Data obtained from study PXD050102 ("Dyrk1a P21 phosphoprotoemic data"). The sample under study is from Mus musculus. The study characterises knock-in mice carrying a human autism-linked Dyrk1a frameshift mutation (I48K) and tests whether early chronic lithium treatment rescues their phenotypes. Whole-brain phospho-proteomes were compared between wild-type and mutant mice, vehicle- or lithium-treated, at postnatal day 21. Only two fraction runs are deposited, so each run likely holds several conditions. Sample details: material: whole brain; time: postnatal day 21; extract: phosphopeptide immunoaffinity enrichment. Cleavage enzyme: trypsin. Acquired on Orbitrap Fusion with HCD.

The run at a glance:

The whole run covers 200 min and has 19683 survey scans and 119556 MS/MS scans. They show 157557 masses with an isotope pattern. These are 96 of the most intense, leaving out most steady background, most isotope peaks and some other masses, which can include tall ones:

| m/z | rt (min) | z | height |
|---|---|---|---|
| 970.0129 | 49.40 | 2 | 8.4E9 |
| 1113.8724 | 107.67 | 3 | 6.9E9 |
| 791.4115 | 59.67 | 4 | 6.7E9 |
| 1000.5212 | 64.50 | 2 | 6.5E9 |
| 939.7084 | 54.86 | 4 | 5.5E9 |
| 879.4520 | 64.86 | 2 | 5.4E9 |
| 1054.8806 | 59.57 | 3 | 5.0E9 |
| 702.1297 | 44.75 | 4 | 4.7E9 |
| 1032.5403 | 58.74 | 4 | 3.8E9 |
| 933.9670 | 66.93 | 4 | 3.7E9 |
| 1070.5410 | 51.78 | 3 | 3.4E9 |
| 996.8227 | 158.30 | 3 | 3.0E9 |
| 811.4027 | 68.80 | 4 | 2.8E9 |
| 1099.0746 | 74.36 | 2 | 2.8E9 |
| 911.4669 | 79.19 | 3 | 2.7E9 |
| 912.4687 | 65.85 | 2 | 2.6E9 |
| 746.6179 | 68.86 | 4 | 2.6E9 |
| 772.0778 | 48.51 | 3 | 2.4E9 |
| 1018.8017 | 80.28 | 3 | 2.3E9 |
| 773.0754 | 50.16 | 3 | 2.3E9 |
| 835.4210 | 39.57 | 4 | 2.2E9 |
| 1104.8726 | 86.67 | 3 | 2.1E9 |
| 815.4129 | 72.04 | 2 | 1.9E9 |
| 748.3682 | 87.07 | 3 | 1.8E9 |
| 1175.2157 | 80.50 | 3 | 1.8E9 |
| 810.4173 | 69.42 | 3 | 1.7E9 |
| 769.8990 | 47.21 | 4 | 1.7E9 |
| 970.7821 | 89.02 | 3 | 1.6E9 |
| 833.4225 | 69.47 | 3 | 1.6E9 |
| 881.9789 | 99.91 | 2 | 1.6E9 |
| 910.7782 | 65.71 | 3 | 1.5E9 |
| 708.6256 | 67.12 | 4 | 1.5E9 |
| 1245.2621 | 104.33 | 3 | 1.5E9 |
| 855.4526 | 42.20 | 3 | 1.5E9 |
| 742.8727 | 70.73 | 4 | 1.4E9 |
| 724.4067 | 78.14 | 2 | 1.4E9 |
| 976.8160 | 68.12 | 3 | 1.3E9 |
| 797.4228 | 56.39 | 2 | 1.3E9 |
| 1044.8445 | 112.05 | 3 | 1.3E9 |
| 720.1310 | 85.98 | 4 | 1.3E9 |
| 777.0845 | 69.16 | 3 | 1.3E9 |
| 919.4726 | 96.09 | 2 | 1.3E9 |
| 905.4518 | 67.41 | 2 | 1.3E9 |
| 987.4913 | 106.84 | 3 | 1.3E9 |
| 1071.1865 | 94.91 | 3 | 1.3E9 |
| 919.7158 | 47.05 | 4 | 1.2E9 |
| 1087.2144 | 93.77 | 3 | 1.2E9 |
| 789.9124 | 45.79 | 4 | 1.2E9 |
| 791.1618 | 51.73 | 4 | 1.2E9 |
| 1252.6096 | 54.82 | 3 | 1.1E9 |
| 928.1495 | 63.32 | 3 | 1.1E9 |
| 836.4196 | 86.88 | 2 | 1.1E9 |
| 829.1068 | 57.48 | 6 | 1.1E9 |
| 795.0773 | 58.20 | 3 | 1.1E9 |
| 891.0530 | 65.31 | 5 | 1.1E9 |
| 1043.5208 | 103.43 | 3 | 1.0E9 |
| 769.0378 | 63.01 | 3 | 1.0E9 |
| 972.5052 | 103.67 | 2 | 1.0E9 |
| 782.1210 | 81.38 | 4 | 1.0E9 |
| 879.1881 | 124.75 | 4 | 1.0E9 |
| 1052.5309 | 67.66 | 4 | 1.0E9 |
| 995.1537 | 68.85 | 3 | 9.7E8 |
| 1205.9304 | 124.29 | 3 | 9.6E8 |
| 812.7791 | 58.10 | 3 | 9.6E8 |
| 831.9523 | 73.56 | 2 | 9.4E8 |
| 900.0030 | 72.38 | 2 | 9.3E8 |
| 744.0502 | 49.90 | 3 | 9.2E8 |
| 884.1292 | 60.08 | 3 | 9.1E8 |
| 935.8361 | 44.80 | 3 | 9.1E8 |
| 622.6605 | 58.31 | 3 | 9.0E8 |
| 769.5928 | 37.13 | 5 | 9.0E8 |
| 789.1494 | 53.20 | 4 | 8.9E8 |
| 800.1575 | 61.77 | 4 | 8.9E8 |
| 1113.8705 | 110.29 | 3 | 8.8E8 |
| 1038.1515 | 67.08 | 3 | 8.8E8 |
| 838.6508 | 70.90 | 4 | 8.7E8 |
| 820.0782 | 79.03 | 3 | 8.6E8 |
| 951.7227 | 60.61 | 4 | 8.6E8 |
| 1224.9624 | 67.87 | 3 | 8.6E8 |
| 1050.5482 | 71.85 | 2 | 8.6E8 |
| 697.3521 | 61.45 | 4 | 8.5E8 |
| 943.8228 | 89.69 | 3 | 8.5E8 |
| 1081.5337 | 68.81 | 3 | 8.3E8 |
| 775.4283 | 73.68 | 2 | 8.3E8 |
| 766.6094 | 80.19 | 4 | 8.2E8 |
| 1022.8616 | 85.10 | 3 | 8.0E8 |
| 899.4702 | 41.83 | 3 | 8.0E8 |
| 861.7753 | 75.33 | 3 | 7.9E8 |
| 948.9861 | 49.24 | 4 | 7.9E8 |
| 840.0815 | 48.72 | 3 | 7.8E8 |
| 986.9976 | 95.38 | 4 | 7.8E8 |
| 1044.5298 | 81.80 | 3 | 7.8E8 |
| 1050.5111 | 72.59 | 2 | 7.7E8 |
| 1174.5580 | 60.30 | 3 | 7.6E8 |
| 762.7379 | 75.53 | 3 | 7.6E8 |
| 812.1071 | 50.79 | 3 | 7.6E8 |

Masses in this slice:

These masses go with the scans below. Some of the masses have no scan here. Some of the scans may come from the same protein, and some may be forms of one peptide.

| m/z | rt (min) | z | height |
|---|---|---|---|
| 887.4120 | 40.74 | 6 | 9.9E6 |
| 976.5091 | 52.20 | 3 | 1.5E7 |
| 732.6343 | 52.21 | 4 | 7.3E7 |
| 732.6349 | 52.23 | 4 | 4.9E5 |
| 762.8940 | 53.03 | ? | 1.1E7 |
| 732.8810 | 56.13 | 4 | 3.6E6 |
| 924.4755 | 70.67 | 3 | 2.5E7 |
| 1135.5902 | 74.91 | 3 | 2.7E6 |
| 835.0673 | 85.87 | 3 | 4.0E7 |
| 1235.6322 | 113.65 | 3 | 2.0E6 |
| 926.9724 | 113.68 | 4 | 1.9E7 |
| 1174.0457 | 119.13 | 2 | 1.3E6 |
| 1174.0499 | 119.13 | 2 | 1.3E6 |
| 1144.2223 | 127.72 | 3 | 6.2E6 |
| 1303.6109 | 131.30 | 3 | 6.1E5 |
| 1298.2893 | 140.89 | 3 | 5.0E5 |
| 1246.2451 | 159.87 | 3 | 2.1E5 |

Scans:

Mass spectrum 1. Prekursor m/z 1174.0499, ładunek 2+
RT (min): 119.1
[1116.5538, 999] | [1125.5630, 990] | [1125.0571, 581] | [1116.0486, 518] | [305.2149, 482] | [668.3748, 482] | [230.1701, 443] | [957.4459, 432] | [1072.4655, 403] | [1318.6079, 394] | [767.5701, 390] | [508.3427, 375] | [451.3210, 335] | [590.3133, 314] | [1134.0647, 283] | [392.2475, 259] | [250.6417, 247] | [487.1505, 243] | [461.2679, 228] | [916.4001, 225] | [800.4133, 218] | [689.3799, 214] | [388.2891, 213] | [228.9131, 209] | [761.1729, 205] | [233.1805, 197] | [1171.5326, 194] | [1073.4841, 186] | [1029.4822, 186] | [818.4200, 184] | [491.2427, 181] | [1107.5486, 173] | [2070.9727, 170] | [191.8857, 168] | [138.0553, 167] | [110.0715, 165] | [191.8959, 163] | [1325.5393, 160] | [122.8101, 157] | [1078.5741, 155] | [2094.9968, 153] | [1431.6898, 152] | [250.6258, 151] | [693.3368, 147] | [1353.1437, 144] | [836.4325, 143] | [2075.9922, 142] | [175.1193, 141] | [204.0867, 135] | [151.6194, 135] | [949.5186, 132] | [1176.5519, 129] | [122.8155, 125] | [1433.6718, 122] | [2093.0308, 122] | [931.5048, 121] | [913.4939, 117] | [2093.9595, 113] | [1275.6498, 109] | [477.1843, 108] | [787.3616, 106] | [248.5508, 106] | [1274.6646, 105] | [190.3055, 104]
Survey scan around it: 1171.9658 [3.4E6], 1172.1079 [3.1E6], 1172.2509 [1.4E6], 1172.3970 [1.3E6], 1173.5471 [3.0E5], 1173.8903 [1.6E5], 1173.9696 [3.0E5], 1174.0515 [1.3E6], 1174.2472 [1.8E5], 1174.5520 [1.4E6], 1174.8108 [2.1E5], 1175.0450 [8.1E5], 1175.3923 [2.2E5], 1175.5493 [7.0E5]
Peptide: [+304.2071]-SS[+79.9663]EVEIFVDC[+57.0215]EC[+57.0215]GK[+304.2071]
Reliability: 0.95
Fragment matches:
ion	m/z
y1	451.3210
y2	508.3427
y3	668.3748
y5	957.4459
y6	1072.4655
y7	1171.5326
y8	1318.6079
y9	1431.6898
b1	392.2475
b4	787.3616
b5	916.4001
b6	1029.4822
b7	1176.5519
b2-H3PO4	461.2679
b3-H3PO4	590.3133
b4-H3PO4	689.3799
b5-H3PO4	818.4200
b6-H3PO4	931.5048
b7-H3PO4	1078.5741
prec-H3PO4^2	1125.0571
intact tag	305.2149
prec-H3PO4^2 M+1	1125.5630

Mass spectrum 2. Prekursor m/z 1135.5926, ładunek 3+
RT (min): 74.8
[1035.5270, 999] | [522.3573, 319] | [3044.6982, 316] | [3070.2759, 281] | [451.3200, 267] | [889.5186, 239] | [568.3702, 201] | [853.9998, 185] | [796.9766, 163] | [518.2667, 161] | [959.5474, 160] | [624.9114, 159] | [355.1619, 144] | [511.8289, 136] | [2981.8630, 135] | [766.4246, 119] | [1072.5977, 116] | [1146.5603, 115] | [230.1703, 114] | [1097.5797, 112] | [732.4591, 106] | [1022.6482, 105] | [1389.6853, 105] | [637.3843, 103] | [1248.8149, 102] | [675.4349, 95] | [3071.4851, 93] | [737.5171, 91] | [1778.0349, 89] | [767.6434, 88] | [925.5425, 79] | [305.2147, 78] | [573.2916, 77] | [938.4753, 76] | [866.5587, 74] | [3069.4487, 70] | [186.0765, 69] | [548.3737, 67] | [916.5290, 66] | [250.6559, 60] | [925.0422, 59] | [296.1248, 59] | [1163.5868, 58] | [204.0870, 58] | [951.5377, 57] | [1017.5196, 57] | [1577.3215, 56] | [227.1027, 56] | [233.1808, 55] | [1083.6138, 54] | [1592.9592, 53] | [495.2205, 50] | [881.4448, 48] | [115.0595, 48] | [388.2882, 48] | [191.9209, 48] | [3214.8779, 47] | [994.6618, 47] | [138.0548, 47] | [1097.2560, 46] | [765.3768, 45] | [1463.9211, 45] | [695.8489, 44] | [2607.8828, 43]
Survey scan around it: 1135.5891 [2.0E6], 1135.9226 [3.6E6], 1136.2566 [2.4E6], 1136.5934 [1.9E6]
Peptide: [+304.2071]-K[+304.2071]EGVILTNENAAS[+79.9663]PEQPGDEDAK[+304.2071]
Reliability: 0.99
Fragment matches:
ion	m/z
y1	451.3200
y2	522.3573
y3	637.3843
y4	766.4246
y6	938.4753
y7	1035.5270
y7^2	518.2667
y8	1163.5868
y10	1389.6853
b1	737.5171
b2	866.5587
b4	1022.6482
b4^2	511.8289
b5^2	568.3702
b6	1248.8149
b6^2	624.9114
b7^2	675.4349
b8	1463.9211
b8^2	732.4591
b9	1592.9592
b9^2	796.9766
b10^2	853.9998
b11	1778.0349
b11^2	889.5186
b12^2	925.0422
y7-H2O	1017.5196
y8-NH3	1146.5603
y8-H2O^2	573.2916
y12-H3PO4^2	765.3768
b12-NH3^2	916.5290
b13-H3PO4^2	959.5474
b15-H3PO4^2	1072.5977
internal PE	227.1027
internal PEQ	355.1619
intact tag	305.2147
b12^2 M+1	925.5425

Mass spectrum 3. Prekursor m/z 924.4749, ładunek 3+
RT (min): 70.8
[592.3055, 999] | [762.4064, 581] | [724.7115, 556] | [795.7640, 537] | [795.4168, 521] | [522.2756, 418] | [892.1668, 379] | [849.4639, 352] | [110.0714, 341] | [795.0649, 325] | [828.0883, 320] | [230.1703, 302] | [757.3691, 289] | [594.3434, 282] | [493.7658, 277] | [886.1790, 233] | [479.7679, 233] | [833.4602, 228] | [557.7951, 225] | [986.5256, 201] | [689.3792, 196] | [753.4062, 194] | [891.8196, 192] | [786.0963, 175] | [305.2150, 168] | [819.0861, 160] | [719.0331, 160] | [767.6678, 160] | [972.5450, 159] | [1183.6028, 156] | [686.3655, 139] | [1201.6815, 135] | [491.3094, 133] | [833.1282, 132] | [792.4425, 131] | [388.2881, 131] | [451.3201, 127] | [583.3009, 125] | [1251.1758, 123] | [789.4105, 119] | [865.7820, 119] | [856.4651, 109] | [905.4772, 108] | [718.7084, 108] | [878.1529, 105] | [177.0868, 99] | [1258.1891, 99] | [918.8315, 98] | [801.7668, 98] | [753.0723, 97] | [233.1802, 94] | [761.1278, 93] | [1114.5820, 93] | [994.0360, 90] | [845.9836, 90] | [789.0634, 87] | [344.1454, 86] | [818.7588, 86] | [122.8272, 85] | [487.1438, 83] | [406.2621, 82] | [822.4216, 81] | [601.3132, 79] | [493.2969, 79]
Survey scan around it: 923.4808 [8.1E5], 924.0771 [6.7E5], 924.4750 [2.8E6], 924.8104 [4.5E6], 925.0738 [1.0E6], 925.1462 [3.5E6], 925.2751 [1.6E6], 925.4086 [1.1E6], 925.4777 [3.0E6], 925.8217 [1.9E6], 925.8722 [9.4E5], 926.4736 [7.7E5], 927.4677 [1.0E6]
Peptide: [+304.2071]-TSTPTGHGAS[+79.9663]PTK[+304.2071]QDDLVISA
Reliability: 0.90
Fragment matches:
ion	m/z
y2	177.0868
b1	406.2621
b2	493.2969
b3	594.3434
b5	792.4425
b6	849.4639
b7	986.5256
b7^2	493.7658
b8^2	522.2756
b9	1114.5820
b9^2	557.7951
b10-H3PO4^2	592.3055
prec-H3PO4^3	891.8196
internal DDL	344.1454
imm(H)	110.0714
intact tag	305.2150

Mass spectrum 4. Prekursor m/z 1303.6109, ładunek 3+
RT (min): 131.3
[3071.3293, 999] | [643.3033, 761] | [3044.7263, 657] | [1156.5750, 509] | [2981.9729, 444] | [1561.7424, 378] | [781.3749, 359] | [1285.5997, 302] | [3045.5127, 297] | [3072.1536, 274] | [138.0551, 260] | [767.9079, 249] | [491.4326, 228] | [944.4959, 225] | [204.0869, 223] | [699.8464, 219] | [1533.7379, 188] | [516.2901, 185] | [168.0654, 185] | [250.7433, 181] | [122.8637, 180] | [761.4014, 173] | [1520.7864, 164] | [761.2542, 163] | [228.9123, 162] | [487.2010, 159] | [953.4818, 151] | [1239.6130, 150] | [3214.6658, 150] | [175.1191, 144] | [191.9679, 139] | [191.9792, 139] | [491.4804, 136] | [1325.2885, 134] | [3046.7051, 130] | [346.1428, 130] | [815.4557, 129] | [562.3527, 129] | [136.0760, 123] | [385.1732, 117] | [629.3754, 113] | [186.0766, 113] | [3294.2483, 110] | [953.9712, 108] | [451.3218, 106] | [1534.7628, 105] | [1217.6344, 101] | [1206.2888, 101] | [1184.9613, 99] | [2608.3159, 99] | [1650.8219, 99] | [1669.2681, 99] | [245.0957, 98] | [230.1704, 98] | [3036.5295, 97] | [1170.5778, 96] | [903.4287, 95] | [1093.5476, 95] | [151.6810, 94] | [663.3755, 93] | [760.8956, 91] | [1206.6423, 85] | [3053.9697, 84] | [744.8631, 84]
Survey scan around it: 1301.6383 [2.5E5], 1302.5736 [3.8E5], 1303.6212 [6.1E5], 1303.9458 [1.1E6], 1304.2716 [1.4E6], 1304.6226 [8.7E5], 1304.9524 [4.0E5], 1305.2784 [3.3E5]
Peptide: [+304.2071]-RSDSYQEDIYPM[+15.9949]TPGTEPALT[+79.9663]PDEWLGGINR
Reliability: 0.90
Fragment matches:
ion	m/z
y1	175.1191
y5	516.2901
y6	629.3754
y7	815.4557
y8	944.4959
y10	1156.5750
b3	663.3755
b7	1170.5778
b8	1285.5997
b8^2	643.3033
b9^2	699.8464
b10	1561.7424
b10^2	781.3749
b12^2	903.4287
y11-H3PO4	1239.6130
y14-H3PO4	1520.7864
y14-H3PO4^2	760.8956
internal PM[+15.9949]T	346.1428
internal PGTE	385.1732
imm(Y)	136.0760

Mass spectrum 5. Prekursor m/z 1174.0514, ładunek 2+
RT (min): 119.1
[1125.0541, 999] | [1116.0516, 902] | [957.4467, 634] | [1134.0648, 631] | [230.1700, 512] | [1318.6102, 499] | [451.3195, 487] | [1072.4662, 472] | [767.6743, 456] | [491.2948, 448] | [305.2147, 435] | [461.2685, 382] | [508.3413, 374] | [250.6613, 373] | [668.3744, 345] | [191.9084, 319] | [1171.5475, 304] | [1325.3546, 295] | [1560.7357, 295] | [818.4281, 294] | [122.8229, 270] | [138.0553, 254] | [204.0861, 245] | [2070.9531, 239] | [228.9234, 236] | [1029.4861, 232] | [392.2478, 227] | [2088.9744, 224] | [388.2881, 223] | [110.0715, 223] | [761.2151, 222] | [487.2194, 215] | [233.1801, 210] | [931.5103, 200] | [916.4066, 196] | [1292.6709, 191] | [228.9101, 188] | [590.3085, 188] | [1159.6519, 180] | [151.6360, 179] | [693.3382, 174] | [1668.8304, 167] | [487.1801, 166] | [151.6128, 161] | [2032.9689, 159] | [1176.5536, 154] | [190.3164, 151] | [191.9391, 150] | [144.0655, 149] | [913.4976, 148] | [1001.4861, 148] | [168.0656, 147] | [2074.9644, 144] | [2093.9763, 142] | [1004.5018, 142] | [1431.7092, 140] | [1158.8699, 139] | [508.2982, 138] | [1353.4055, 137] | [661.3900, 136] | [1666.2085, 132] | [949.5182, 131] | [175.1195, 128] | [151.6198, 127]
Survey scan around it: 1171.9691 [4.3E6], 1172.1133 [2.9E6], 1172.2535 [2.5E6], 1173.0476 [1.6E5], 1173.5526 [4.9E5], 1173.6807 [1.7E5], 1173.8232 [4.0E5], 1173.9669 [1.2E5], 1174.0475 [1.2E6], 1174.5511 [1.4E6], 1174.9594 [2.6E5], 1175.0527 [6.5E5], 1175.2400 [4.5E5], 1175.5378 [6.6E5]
The same precursor as scan 1 and at about the same time. Recurring here: scan 1's y1, y2, y3, y5, y6, y7, y8 and y9.
Peptide: [+304.2071]-SS[+79.9663]EVEIFVDC[+57.0215]EC[+57.0215]GK[+304.2071]
Reliability: 0.95
Fragment matches:
ion	m/z
y1	451.3195
y2	508.3413
y3	668.3744
y5	957.4467
y6	1072.4662
y7	1171.5475
y8	1318.6102
y9	1431.7092
y10	1560.7357
b1	392.2478
b5	916.4066
b6	1029.4861
b7	1176.5536
b2-H3PO4	461.2685
b3-H3PO4	590.3085
b5-H3PO4	818.4281
b6-H3PO4	931.5103
b9-H3PO4	1292.6709
a6	1001.4861
prec-H3PO4^2	1125.0541
intact tag	305.2147

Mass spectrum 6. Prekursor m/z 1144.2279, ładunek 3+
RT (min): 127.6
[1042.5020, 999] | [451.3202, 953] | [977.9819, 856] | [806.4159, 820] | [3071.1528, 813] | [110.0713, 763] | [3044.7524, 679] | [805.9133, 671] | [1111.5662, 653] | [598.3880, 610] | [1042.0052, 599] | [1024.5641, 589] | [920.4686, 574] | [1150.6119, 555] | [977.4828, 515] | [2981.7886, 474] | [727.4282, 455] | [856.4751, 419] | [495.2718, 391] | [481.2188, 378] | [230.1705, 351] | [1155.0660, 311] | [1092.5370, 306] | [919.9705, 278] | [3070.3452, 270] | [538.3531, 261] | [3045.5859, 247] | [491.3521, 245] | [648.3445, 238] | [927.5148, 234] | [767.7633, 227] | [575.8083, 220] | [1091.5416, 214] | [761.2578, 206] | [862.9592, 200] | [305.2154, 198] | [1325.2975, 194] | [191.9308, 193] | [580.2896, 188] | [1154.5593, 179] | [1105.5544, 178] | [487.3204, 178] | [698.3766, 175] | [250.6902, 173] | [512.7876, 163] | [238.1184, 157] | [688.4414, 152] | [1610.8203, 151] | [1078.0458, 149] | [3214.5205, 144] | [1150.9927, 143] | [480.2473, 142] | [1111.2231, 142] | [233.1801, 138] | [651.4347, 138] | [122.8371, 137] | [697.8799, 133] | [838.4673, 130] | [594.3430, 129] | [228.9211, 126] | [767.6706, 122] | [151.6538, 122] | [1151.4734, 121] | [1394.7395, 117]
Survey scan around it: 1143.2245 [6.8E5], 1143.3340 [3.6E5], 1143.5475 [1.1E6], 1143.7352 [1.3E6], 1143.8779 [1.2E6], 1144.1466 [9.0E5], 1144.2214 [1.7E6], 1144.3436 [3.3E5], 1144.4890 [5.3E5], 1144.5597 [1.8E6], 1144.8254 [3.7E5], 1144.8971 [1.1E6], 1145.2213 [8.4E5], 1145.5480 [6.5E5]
Peptide: [+304.2071]-NNT[+79.9663]EYRGGYHDGHLVIRWFWAAVER
Reliability: 0.35
Fragment matches:
ion	m/z
y17^2	1078.0458
prec-H3PO4^3	1111.5662
imm(H)	110.0713
intact tag	305.2154

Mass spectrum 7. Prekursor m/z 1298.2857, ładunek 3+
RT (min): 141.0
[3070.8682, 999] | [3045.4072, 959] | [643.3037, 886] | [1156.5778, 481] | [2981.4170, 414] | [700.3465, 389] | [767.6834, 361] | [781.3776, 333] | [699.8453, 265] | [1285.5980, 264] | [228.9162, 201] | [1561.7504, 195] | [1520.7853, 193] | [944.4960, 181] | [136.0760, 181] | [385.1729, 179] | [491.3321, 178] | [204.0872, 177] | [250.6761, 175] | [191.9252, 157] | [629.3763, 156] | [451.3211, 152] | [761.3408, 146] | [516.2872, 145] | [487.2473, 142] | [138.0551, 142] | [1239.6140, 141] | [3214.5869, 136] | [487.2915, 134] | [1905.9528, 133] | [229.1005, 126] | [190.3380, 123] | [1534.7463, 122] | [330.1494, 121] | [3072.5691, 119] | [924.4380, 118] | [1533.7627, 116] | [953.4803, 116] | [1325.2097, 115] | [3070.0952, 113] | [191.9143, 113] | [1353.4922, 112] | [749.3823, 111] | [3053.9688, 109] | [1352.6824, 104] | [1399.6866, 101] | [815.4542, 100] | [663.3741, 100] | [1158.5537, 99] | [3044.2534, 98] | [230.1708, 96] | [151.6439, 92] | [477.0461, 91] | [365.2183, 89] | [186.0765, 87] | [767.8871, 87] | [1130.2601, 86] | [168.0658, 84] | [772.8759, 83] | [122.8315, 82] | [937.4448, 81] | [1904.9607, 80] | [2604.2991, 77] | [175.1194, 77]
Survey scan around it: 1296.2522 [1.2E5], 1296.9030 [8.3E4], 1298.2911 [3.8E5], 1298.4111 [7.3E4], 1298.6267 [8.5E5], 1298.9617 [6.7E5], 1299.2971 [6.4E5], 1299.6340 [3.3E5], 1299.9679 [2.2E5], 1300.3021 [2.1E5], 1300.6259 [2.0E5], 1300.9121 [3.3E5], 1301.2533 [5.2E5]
Compared with scan 4, the neutral mass is about 15.98 Da lighter. The peaks in common include scan 4's b10, b10^2, y1, y5, y6, y7, y8 and y10.
Peptide: [+304.2071]-RSDSYQEDIYPMTPGTEPALT[+79.9663]PDEWLGGINR
Reliability: 0.99
Fragment matches:
ion	m/z
y1	175.1194
y5	516.2872
y6	629.3763
y7	815.4542
y8	944.4960
y10	1156.5778
b3	663.3741
b8	1285.5980
b8^2	643.3037
b9^2	699.8453
b10	1561.7504
b10^2	781.3776
y11-H3PO4	1239.6140
y14-H3PO4	1520.7853
y18-H3PO4	1904.9607
a10	1533.7627
internal PM	229.1005
internal PMT	330.1494
internal PGTE	385.1729
imm(Y)	136.0760
b9^2 M+1	700.3465
y18-H3PO4 M+1	1905.9528

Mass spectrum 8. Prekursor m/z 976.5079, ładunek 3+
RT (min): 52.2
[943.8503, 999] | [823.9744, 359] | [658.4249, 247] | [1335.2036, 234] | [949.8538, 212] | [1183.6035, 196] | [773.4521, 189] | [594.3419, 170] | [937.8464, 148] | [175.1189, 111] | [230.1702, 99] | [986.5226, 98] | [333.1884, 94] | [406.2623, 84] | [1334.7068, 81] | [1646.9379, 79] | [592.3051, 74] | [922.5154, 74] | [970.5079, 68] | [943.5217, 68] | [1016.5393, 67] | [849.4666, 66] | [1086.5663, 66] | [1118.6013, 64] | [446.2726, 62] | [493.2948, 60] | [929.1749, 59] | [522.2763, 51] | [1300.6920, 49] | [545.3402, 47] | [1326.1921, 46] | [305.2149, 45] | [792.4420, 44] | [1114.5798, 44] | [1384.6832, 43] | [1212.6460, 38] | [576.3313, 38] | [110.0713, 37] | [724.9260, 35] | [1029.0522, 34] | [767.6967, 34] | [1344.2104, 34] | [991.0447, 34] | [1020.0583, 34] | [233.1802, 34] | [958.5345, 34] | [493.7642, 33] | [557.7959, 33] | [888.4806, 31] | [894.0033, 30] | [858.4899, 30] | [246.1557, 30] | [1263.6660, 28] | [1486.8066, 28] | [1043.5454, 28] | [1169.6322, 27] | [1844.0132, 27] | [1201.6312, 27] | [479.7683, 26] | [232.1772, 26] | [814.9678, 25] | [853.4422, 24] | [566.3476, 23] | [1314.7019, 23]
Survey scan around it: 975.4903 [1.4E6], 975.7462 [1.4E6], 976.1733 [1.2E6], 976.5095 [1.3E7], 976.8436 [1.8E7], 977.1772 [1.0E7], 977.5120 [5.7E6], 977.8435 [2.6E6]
Against scan 3, this peptide measures about 156.10 Da heavier. The peaks in common include scan 3's b3, b5, b6, b7, b7^2, b8^2, b9 and b9^2. Shifted by that mass: that scan's y2 to 333.1884 (y3 here).
Peptide: [+304.2071]-TSTPTGHGAS[+79.9663]PTK[+304.2071]QDDLVISAR
Reliability: 0.99
Fragment matches:
ion	m/z
y1	175.1189
y2	246.1557
y3	333.1884
y4	446.2726
y5	545.3402
y6	658.4249
y7	773.4521
y8	888.4806
y9	1016.5393
y10^2	724.9260
y12	1646.9379
y12^2	823.9744
b1	406.2623
b2	493.2948
b3	594.3419
b5	792.4420
b6	849.4666
b7	986.5226
b7^2	493.7642
b8	1043.5454
b8^2	522.2763
b9	1114.5798
b9^2	557.7959
y12-H2O^2	814.9678
y13-H3PO4^2	858.4899
y14-H3PO4^2	894.0033
y15-H3PO4	1844.0132
y15-H3PO4^2	922.5154
y16-H3PO4^2	991.0447
y19-H3PO4^2	1118.6013
y21-H3PO4^2	1212.6460
b3-H2O	576.3313
b10-H3PO4	1183.6035
b10-H3PO4^2	592.3051
b15-H3PO4^2	1029.0522
b16-H3PO4^2	1086.5663
a3	566.3476
a7	958.5345
prec-H3PO4^3	943.8503
prec-H2O^3	970.5079
imm(H)	110.0713
intact tag	305.2149

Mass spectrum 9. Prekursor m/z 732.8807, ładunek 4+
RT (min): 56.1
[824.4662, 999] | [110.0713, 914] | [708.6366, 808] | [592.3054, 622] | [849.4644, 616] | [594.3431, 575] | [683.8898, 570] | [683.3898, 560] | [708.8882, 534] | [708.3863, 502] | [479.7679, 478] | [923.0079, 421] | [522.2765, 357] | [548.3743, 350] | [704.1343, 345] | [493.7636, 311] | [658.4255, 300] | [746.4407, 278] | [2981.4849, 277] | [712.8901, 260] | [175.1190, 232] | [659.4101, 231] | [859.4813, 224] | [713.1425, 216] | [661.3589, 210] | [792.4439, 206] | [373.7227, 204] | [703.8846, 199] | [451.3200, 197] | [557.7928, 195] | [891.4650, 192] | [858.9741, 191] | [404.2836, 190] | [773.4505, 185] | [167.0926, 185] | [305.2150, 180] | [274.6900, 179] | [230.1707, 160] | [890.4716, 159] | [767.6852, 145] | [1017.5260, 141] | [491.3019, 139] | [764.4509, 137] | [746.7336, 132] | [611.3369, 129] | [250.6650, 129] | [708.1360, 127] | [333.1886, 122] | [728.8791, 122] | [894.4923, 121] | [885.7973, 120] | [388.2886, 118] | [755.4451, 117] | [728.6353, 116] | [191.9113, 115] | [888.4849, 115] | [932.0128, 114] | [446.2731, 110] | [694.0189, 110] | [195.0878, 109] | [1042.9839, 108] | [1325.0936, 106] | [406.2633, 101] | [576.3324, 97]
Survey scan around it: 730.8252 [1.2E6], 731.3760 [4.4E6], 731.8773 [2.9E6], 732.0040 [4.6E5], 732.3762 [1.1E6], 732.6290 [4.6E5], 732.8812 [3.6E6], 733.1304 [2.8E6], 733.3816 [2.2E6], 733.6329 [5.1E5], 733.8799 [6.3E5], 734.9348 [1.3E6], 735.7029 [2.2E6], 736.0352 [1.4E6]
Against scan 8, the neutral mass is about 0.99 Da heavier. The peaks in common include scan 8's b8^2, b9^2, y1, y3, y4, y6, y7 and y8. Shifted by that mass: that scan's y9 to 1017.5260.
Peptide: [+304.2071]-TSTPTGHGASPT[+79.9663]K[+304.2071]Q[+0.9840]DDLVISAR
Reliability: 0.85
Fragment matches:
ion	m/z
y1	175.1190
y3	333.1886
y4	446.2731
y6	658.4255
y7	773.4505
y8	888.4849
y9	1017.5260
y16^3	694.0189
b1	406.2633
b3	594.3431
b5	792.4439
b6	849.4644
b7^2	493.7636
b8^2	522.2765
b9^2	557.7928
y7-H2O	755.4451
y13-H3PO4^2	858.9741
y14-H3PO4^2	894.4923
y15-H3PO4^2	923.0079
b3-H2O	576.3324
b10-H2O^2	592.3054
a5	764.4509
prec-H3PO4^4	708.3863
internal GH-CO	167.0926
internal GH	195.0878
imm(H)	110.0713
intact tag	305.2150
prec-H3PO4^4 M+1	708.6366
prec-H3PO4^4 M+2	708.8882
y13-H3PO4^2 M+1	859.4813

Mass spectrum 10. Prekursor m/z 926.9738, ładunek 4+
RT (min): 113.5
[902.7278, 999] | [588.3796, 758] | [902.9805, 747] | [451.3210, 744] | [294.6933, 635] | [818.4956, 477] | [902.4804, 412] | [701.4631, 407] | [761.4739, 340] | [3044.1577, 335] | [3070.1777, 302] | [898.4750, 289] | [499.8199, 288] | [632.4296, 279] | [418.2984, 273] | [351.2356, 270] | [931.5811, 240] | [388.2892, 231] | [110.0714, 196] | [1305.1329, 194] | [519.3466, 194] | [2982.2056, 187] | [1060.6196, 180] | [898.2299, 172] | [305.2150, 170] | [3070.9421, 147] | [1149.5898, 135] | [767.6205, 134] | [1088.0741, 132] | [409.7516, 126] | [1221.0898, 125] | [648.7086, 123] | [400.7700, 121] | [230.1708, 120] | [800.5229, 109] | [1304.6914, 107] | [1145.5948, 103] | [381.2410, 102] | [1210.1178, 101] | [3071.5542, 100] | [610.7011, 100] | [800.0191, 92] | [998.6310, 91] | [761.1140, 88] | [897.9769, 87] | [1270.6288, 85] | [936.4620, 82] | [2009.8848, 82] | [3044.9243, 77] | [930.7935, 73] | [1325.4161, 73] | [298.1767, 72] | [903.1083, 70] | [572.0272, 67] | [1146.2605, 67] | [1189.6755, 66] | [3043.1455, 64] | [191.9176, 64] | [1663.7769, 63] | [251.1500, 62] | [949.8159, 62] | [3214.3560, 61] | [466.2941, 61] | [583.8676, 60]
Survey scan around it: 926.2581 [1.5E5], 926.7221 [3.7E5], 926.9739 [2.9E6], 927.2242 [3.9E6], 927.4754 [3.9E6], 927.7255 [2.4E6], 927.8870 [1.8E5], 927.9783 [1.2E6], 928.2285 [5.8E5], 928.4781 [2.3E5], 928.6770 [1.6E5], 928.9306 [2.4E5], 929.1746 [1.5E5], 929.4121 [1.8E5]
Peptide: [+304.2071]-LTLEGLEEDEDDDDDK[+304.2071]VS[+79.9663]PTVLHK[+304.2071]
Reliability: 0.99
Fragment matches:
ion	m/z
y1	451.3210
y2	588.3796
y2^2	294.6933
y3	701.4631
y3^2	351.2356
y4^2	400.7700
y6	998.6310
y6^2	499.8199
b1	418.2984
b2	519.3466
b3	632.4296
b4	761.4739
b5	818.4956
b6	931.5811
b7	1060.6196
b9	1304.6914
b12	1663.7769
b16^2	1221.0898
b17^2	1270.6288
y8-H3PO4^2	583.8676
y9-H3PO4^2	800.0191
b18-H3PO4^2	1305.1329
prec-H3PO4^4	902.4804
internal LH	251.1500
internal PTV	298.1767
imm(H)	110.0714
intact tag	305.2150
y9-H3PO4^2 M+1	800.5229
prec-H3PO4^4 M+1	902.7278
prec-H3PO4^4 M+2	902.9805

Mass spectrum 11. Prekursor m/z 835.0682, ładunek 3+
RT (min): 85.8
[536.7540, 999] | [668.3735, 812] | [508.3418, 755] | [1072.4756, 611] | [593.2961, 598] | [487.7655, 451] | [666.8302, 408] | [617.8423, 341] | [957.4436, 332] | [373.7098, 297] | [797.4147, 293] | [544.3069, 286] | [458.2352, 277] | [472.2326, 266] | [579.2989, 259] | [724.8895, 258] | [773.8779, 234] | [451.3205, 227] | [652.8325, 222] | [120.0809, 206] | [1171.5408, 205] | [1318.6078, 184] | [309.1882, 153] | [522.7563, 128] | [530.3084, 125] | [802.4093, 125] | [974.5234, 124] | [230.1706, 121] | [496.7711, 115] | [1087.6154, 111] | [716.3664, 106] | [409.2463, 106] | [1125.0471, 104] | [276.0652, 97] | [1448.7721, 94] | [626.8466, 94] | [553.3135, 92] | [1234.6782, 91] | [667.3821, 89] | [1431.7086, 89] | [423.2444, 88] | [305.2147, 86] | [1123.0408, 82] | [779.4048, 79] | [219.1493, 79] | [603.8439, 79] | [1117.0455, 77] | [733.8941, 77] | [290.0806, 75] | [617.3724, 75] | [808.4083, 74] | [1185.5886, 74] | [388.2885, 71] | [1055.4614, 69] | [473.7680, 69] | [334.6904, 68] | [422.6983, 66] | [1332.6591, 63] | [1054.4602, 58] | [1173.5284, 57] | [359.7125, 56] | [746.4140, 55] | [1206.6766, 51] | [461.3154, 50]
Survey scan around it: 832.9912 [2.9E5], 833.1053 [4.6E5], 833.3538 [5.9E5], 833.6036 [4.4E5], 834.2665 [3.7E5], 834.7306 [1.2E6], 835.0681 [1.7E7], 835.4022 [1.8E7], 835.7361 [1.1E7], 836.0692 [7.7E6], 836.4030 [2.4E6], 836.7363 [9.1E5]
Compared with scan 5, the neutral mass is about 156.09 Da heavier. The peaks in common include scan 5's y1, y2, y3, y5, y6, y7 and y8. Moved by the same mass: scan 5's b6 to 1185.5886 (b7 here), b7 to 1332.6591 (b8 here).
Peptide: [+304.2071]-RSS[+79.9663]EVEIFVDC[+57.0215]EC[+57.0215]GK[+304.2071]
Reliability: 0.70
Lower-ranked matches: [+304.2071]-RS[+79.9663]SEVEIFVDC[+57.0215]EC[+57.0215]GK[+304.2071] (0.30)
The peaks do not settle the modification site.
Fragment matches (first sequence):
ion	m/z
y1	451.3205
y2	508.3418
y3	668.3735
y3^2	334.6904
y4	797.4147
y5	957.4436
y6	1072.4756
y7	1171.5408
y8	1318.6078
b1	461.3154
b4^2	422.6983
b5^2	472.2326
b6^2	536.7540
b7	1185.5886
b7^2	593.2961
b8	1332.6591
b8^2	666.8302
b9^2	716.3664
b10^2	773.8779
y4-H2O	779.4048
y6-H2O	1054.4602
b3-H3PO4	617.3724
b3-H3PO4^2	309.1882
b4-H3PO4	746.4140
b4-H3PO4^2	373.7098
b5-H3PO4^2	423.2444
b6-H3PO4	974.5234
b6-H3PO4^2	487.7655
b7-H3PO4	1087.6154
b7-H3PO4^2	544.3069
b8-H3PO4	1234.6782
b8-H3PO4^2	617.8423
b9-H3PO4^2	667.3821
b10-H3PO4	1448.7721
b10-H3PO4^2	724.8895
prec-H3PO4^3	802.4093
internal DC[+57.0215]	276.0652
internal C[+57.0215]E	290.0806
imm(F)	120.0809
intact tag	305.2147
y6-H2O M+1	1055.4614

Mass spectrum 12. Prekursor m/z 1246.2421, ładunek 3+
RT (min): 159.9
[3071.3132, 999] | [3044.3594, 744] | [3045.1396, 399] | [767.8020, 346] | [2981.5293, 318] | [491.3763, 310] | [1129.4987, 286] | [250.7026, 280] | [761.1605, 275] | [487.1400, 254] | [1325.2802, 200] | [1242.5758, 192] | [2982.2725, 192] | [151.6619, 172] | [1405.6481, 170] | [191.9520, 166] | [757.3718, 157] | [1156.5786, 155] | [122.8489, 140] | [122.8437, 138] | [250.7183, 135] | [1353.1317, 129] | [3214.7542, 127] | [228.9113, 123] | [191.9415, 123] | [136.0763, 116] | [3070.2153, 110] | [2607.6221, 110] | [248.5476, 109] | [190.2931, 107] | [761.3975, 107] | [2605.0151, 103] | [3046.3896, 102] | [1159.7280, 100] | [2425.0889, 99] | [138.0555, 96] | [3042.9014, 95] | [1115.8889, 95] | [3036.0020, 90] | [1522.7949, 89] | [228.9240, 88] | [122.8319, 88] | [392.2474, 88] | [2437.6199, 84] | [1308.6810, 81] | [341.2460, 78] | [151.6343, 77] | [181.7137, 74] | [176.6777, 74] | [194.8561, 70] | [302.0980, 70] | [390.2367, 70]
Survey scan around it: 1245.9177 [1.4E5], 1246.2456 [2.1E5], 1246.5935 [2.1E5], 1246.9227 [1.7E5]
Peptide: [+304.2071]-SDSYQEDIYPMTPGTEPALT[+79.9663]PDEWLGGINR
Reliability: 0.40
Lower-ranked matches: [+304.2071]-SDSYQEDIYPMT[+79.9663]PGTEPALTPDEWLGGINR (0.15); [+304.2071]-SDSYQEDIYPMTPGT[+79.9663]EPALTPDEWLGGINR (0.05)
The peaks do not settle the modification site.
Fragment matches (first sequence):
ion	m/z
y10	1156.5786
b1	392.2474
b4	757.3718
b7	1129.4987
b8	1242.5758
b9	1405.6481
y24-H2O^2	1353.1317
imm(Y)	136.0763

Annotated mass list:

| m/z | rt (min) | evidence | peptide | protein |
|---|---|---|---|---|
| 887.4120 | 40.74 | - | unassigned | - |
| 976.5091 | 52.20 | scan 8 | [+304.2071]-TSTPTGHGAS[+79.9663]PTK[+304.2071]QDDLVISAR | Dagla |
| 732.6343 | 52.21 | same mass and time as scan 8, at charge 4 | [+304.2071]-TSTPTGHGAS[+79.9663]PTK[+304.2071]QDDLVISAR | Dagla |
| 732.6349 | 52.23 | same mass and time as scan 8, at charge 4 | [+304.2071]-TSTPTGHGAS[+79.9663]PTK[+304.2071]QDDLVISAR | Dagla |
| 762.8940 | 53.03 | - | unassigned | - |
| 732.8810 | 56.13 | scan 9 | [+304.2071]-TSTPTGHGASPT[+79.9663]K[+304.2071]Q[+0.9840]DDLVISAR | Dagla |
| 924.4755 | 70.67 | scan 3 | [+304.2071]-TSTPTGHGAS[+79.9663]PTK[+304.2071]QDDLVISA | Dagla |
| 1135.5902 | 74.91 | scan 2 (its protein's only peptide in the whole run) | [+304.2071]-K[+304.2071]EGVILTNENAAS[+79.9663]PEQPGDEDAK[+304.2071] | Nsun2 (rests on one peptide) |
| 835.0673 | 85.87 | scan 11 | [+304.2071]-RSS[+79.9663]EVEIFVDC[+57.0215]EC[+57.0215]GK[+304.2071] (site uncertain) | Tph2 |
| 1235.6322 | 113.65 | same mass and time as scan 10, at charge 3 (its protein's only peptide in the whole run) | [+304.2071]-LTLEGLEEDEDDDDDK[+304.2071]VS[+79.9663]PTVLHK[+304.2071] | Gpcpd1 (rests on one peptide) |
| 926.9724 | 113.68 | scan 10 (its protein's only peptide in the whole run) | [+304.2071]-LTLEGLEEDEDDDDDK[+304.2071]VS[+79.9663]PTVLHK[+304.2071] | Gpcpd1 (rests on one peptide) |
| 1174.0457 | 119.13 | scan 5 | [+304.2071]-SS[+79.9663]EVEIFVDC[+57.0215]EC[+57.0215]GK[+304.2071] | Tph2 |
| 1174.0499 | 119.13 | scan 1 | [+304.2071]-SS[+79.9663]EVEIFVDC[+57.0215]EC[+57.0215]GK[+304.2071] | Tph2 |
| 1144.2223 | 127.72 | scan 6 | [+304.2071]-NNT[+79.9663]EYRGGYHDGHLVIRWFWAAVER (only a guess) | - |
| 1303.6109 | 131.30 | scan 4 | [+304.2071]-RSDSYQEDIYPM[+15.9949]TPGTEPALT[+79.9663]PDEWLGGINR | Coro2b |
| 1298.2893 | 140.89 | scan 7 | [+304.2071]-RSDSYQEDIYPMTPGTEPALT[+79.9663]PDEWLGGINR | Coro2b |
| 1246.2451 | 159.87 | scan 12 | [+304.2071]-SDSYQEDIYPMTPGTEPALT[+79.9663]PDEWLGGINR (only a guess) | Coro2b, if the peptide is right |

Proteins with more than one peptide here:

- Scans 1, 5 and 11: 2 peptides of Tryptophan 5-hydroxylase 2 (Tph2, Q8CGV2). These scans cover residues 100-114 of its 488 residues.
- Scans 3, 8 and 9: 2 peptides of Diacylglycerol lipase-alpha (Dagla, Q6WQJ1). These scans cover residues 1023-1044 of its 1044 residues.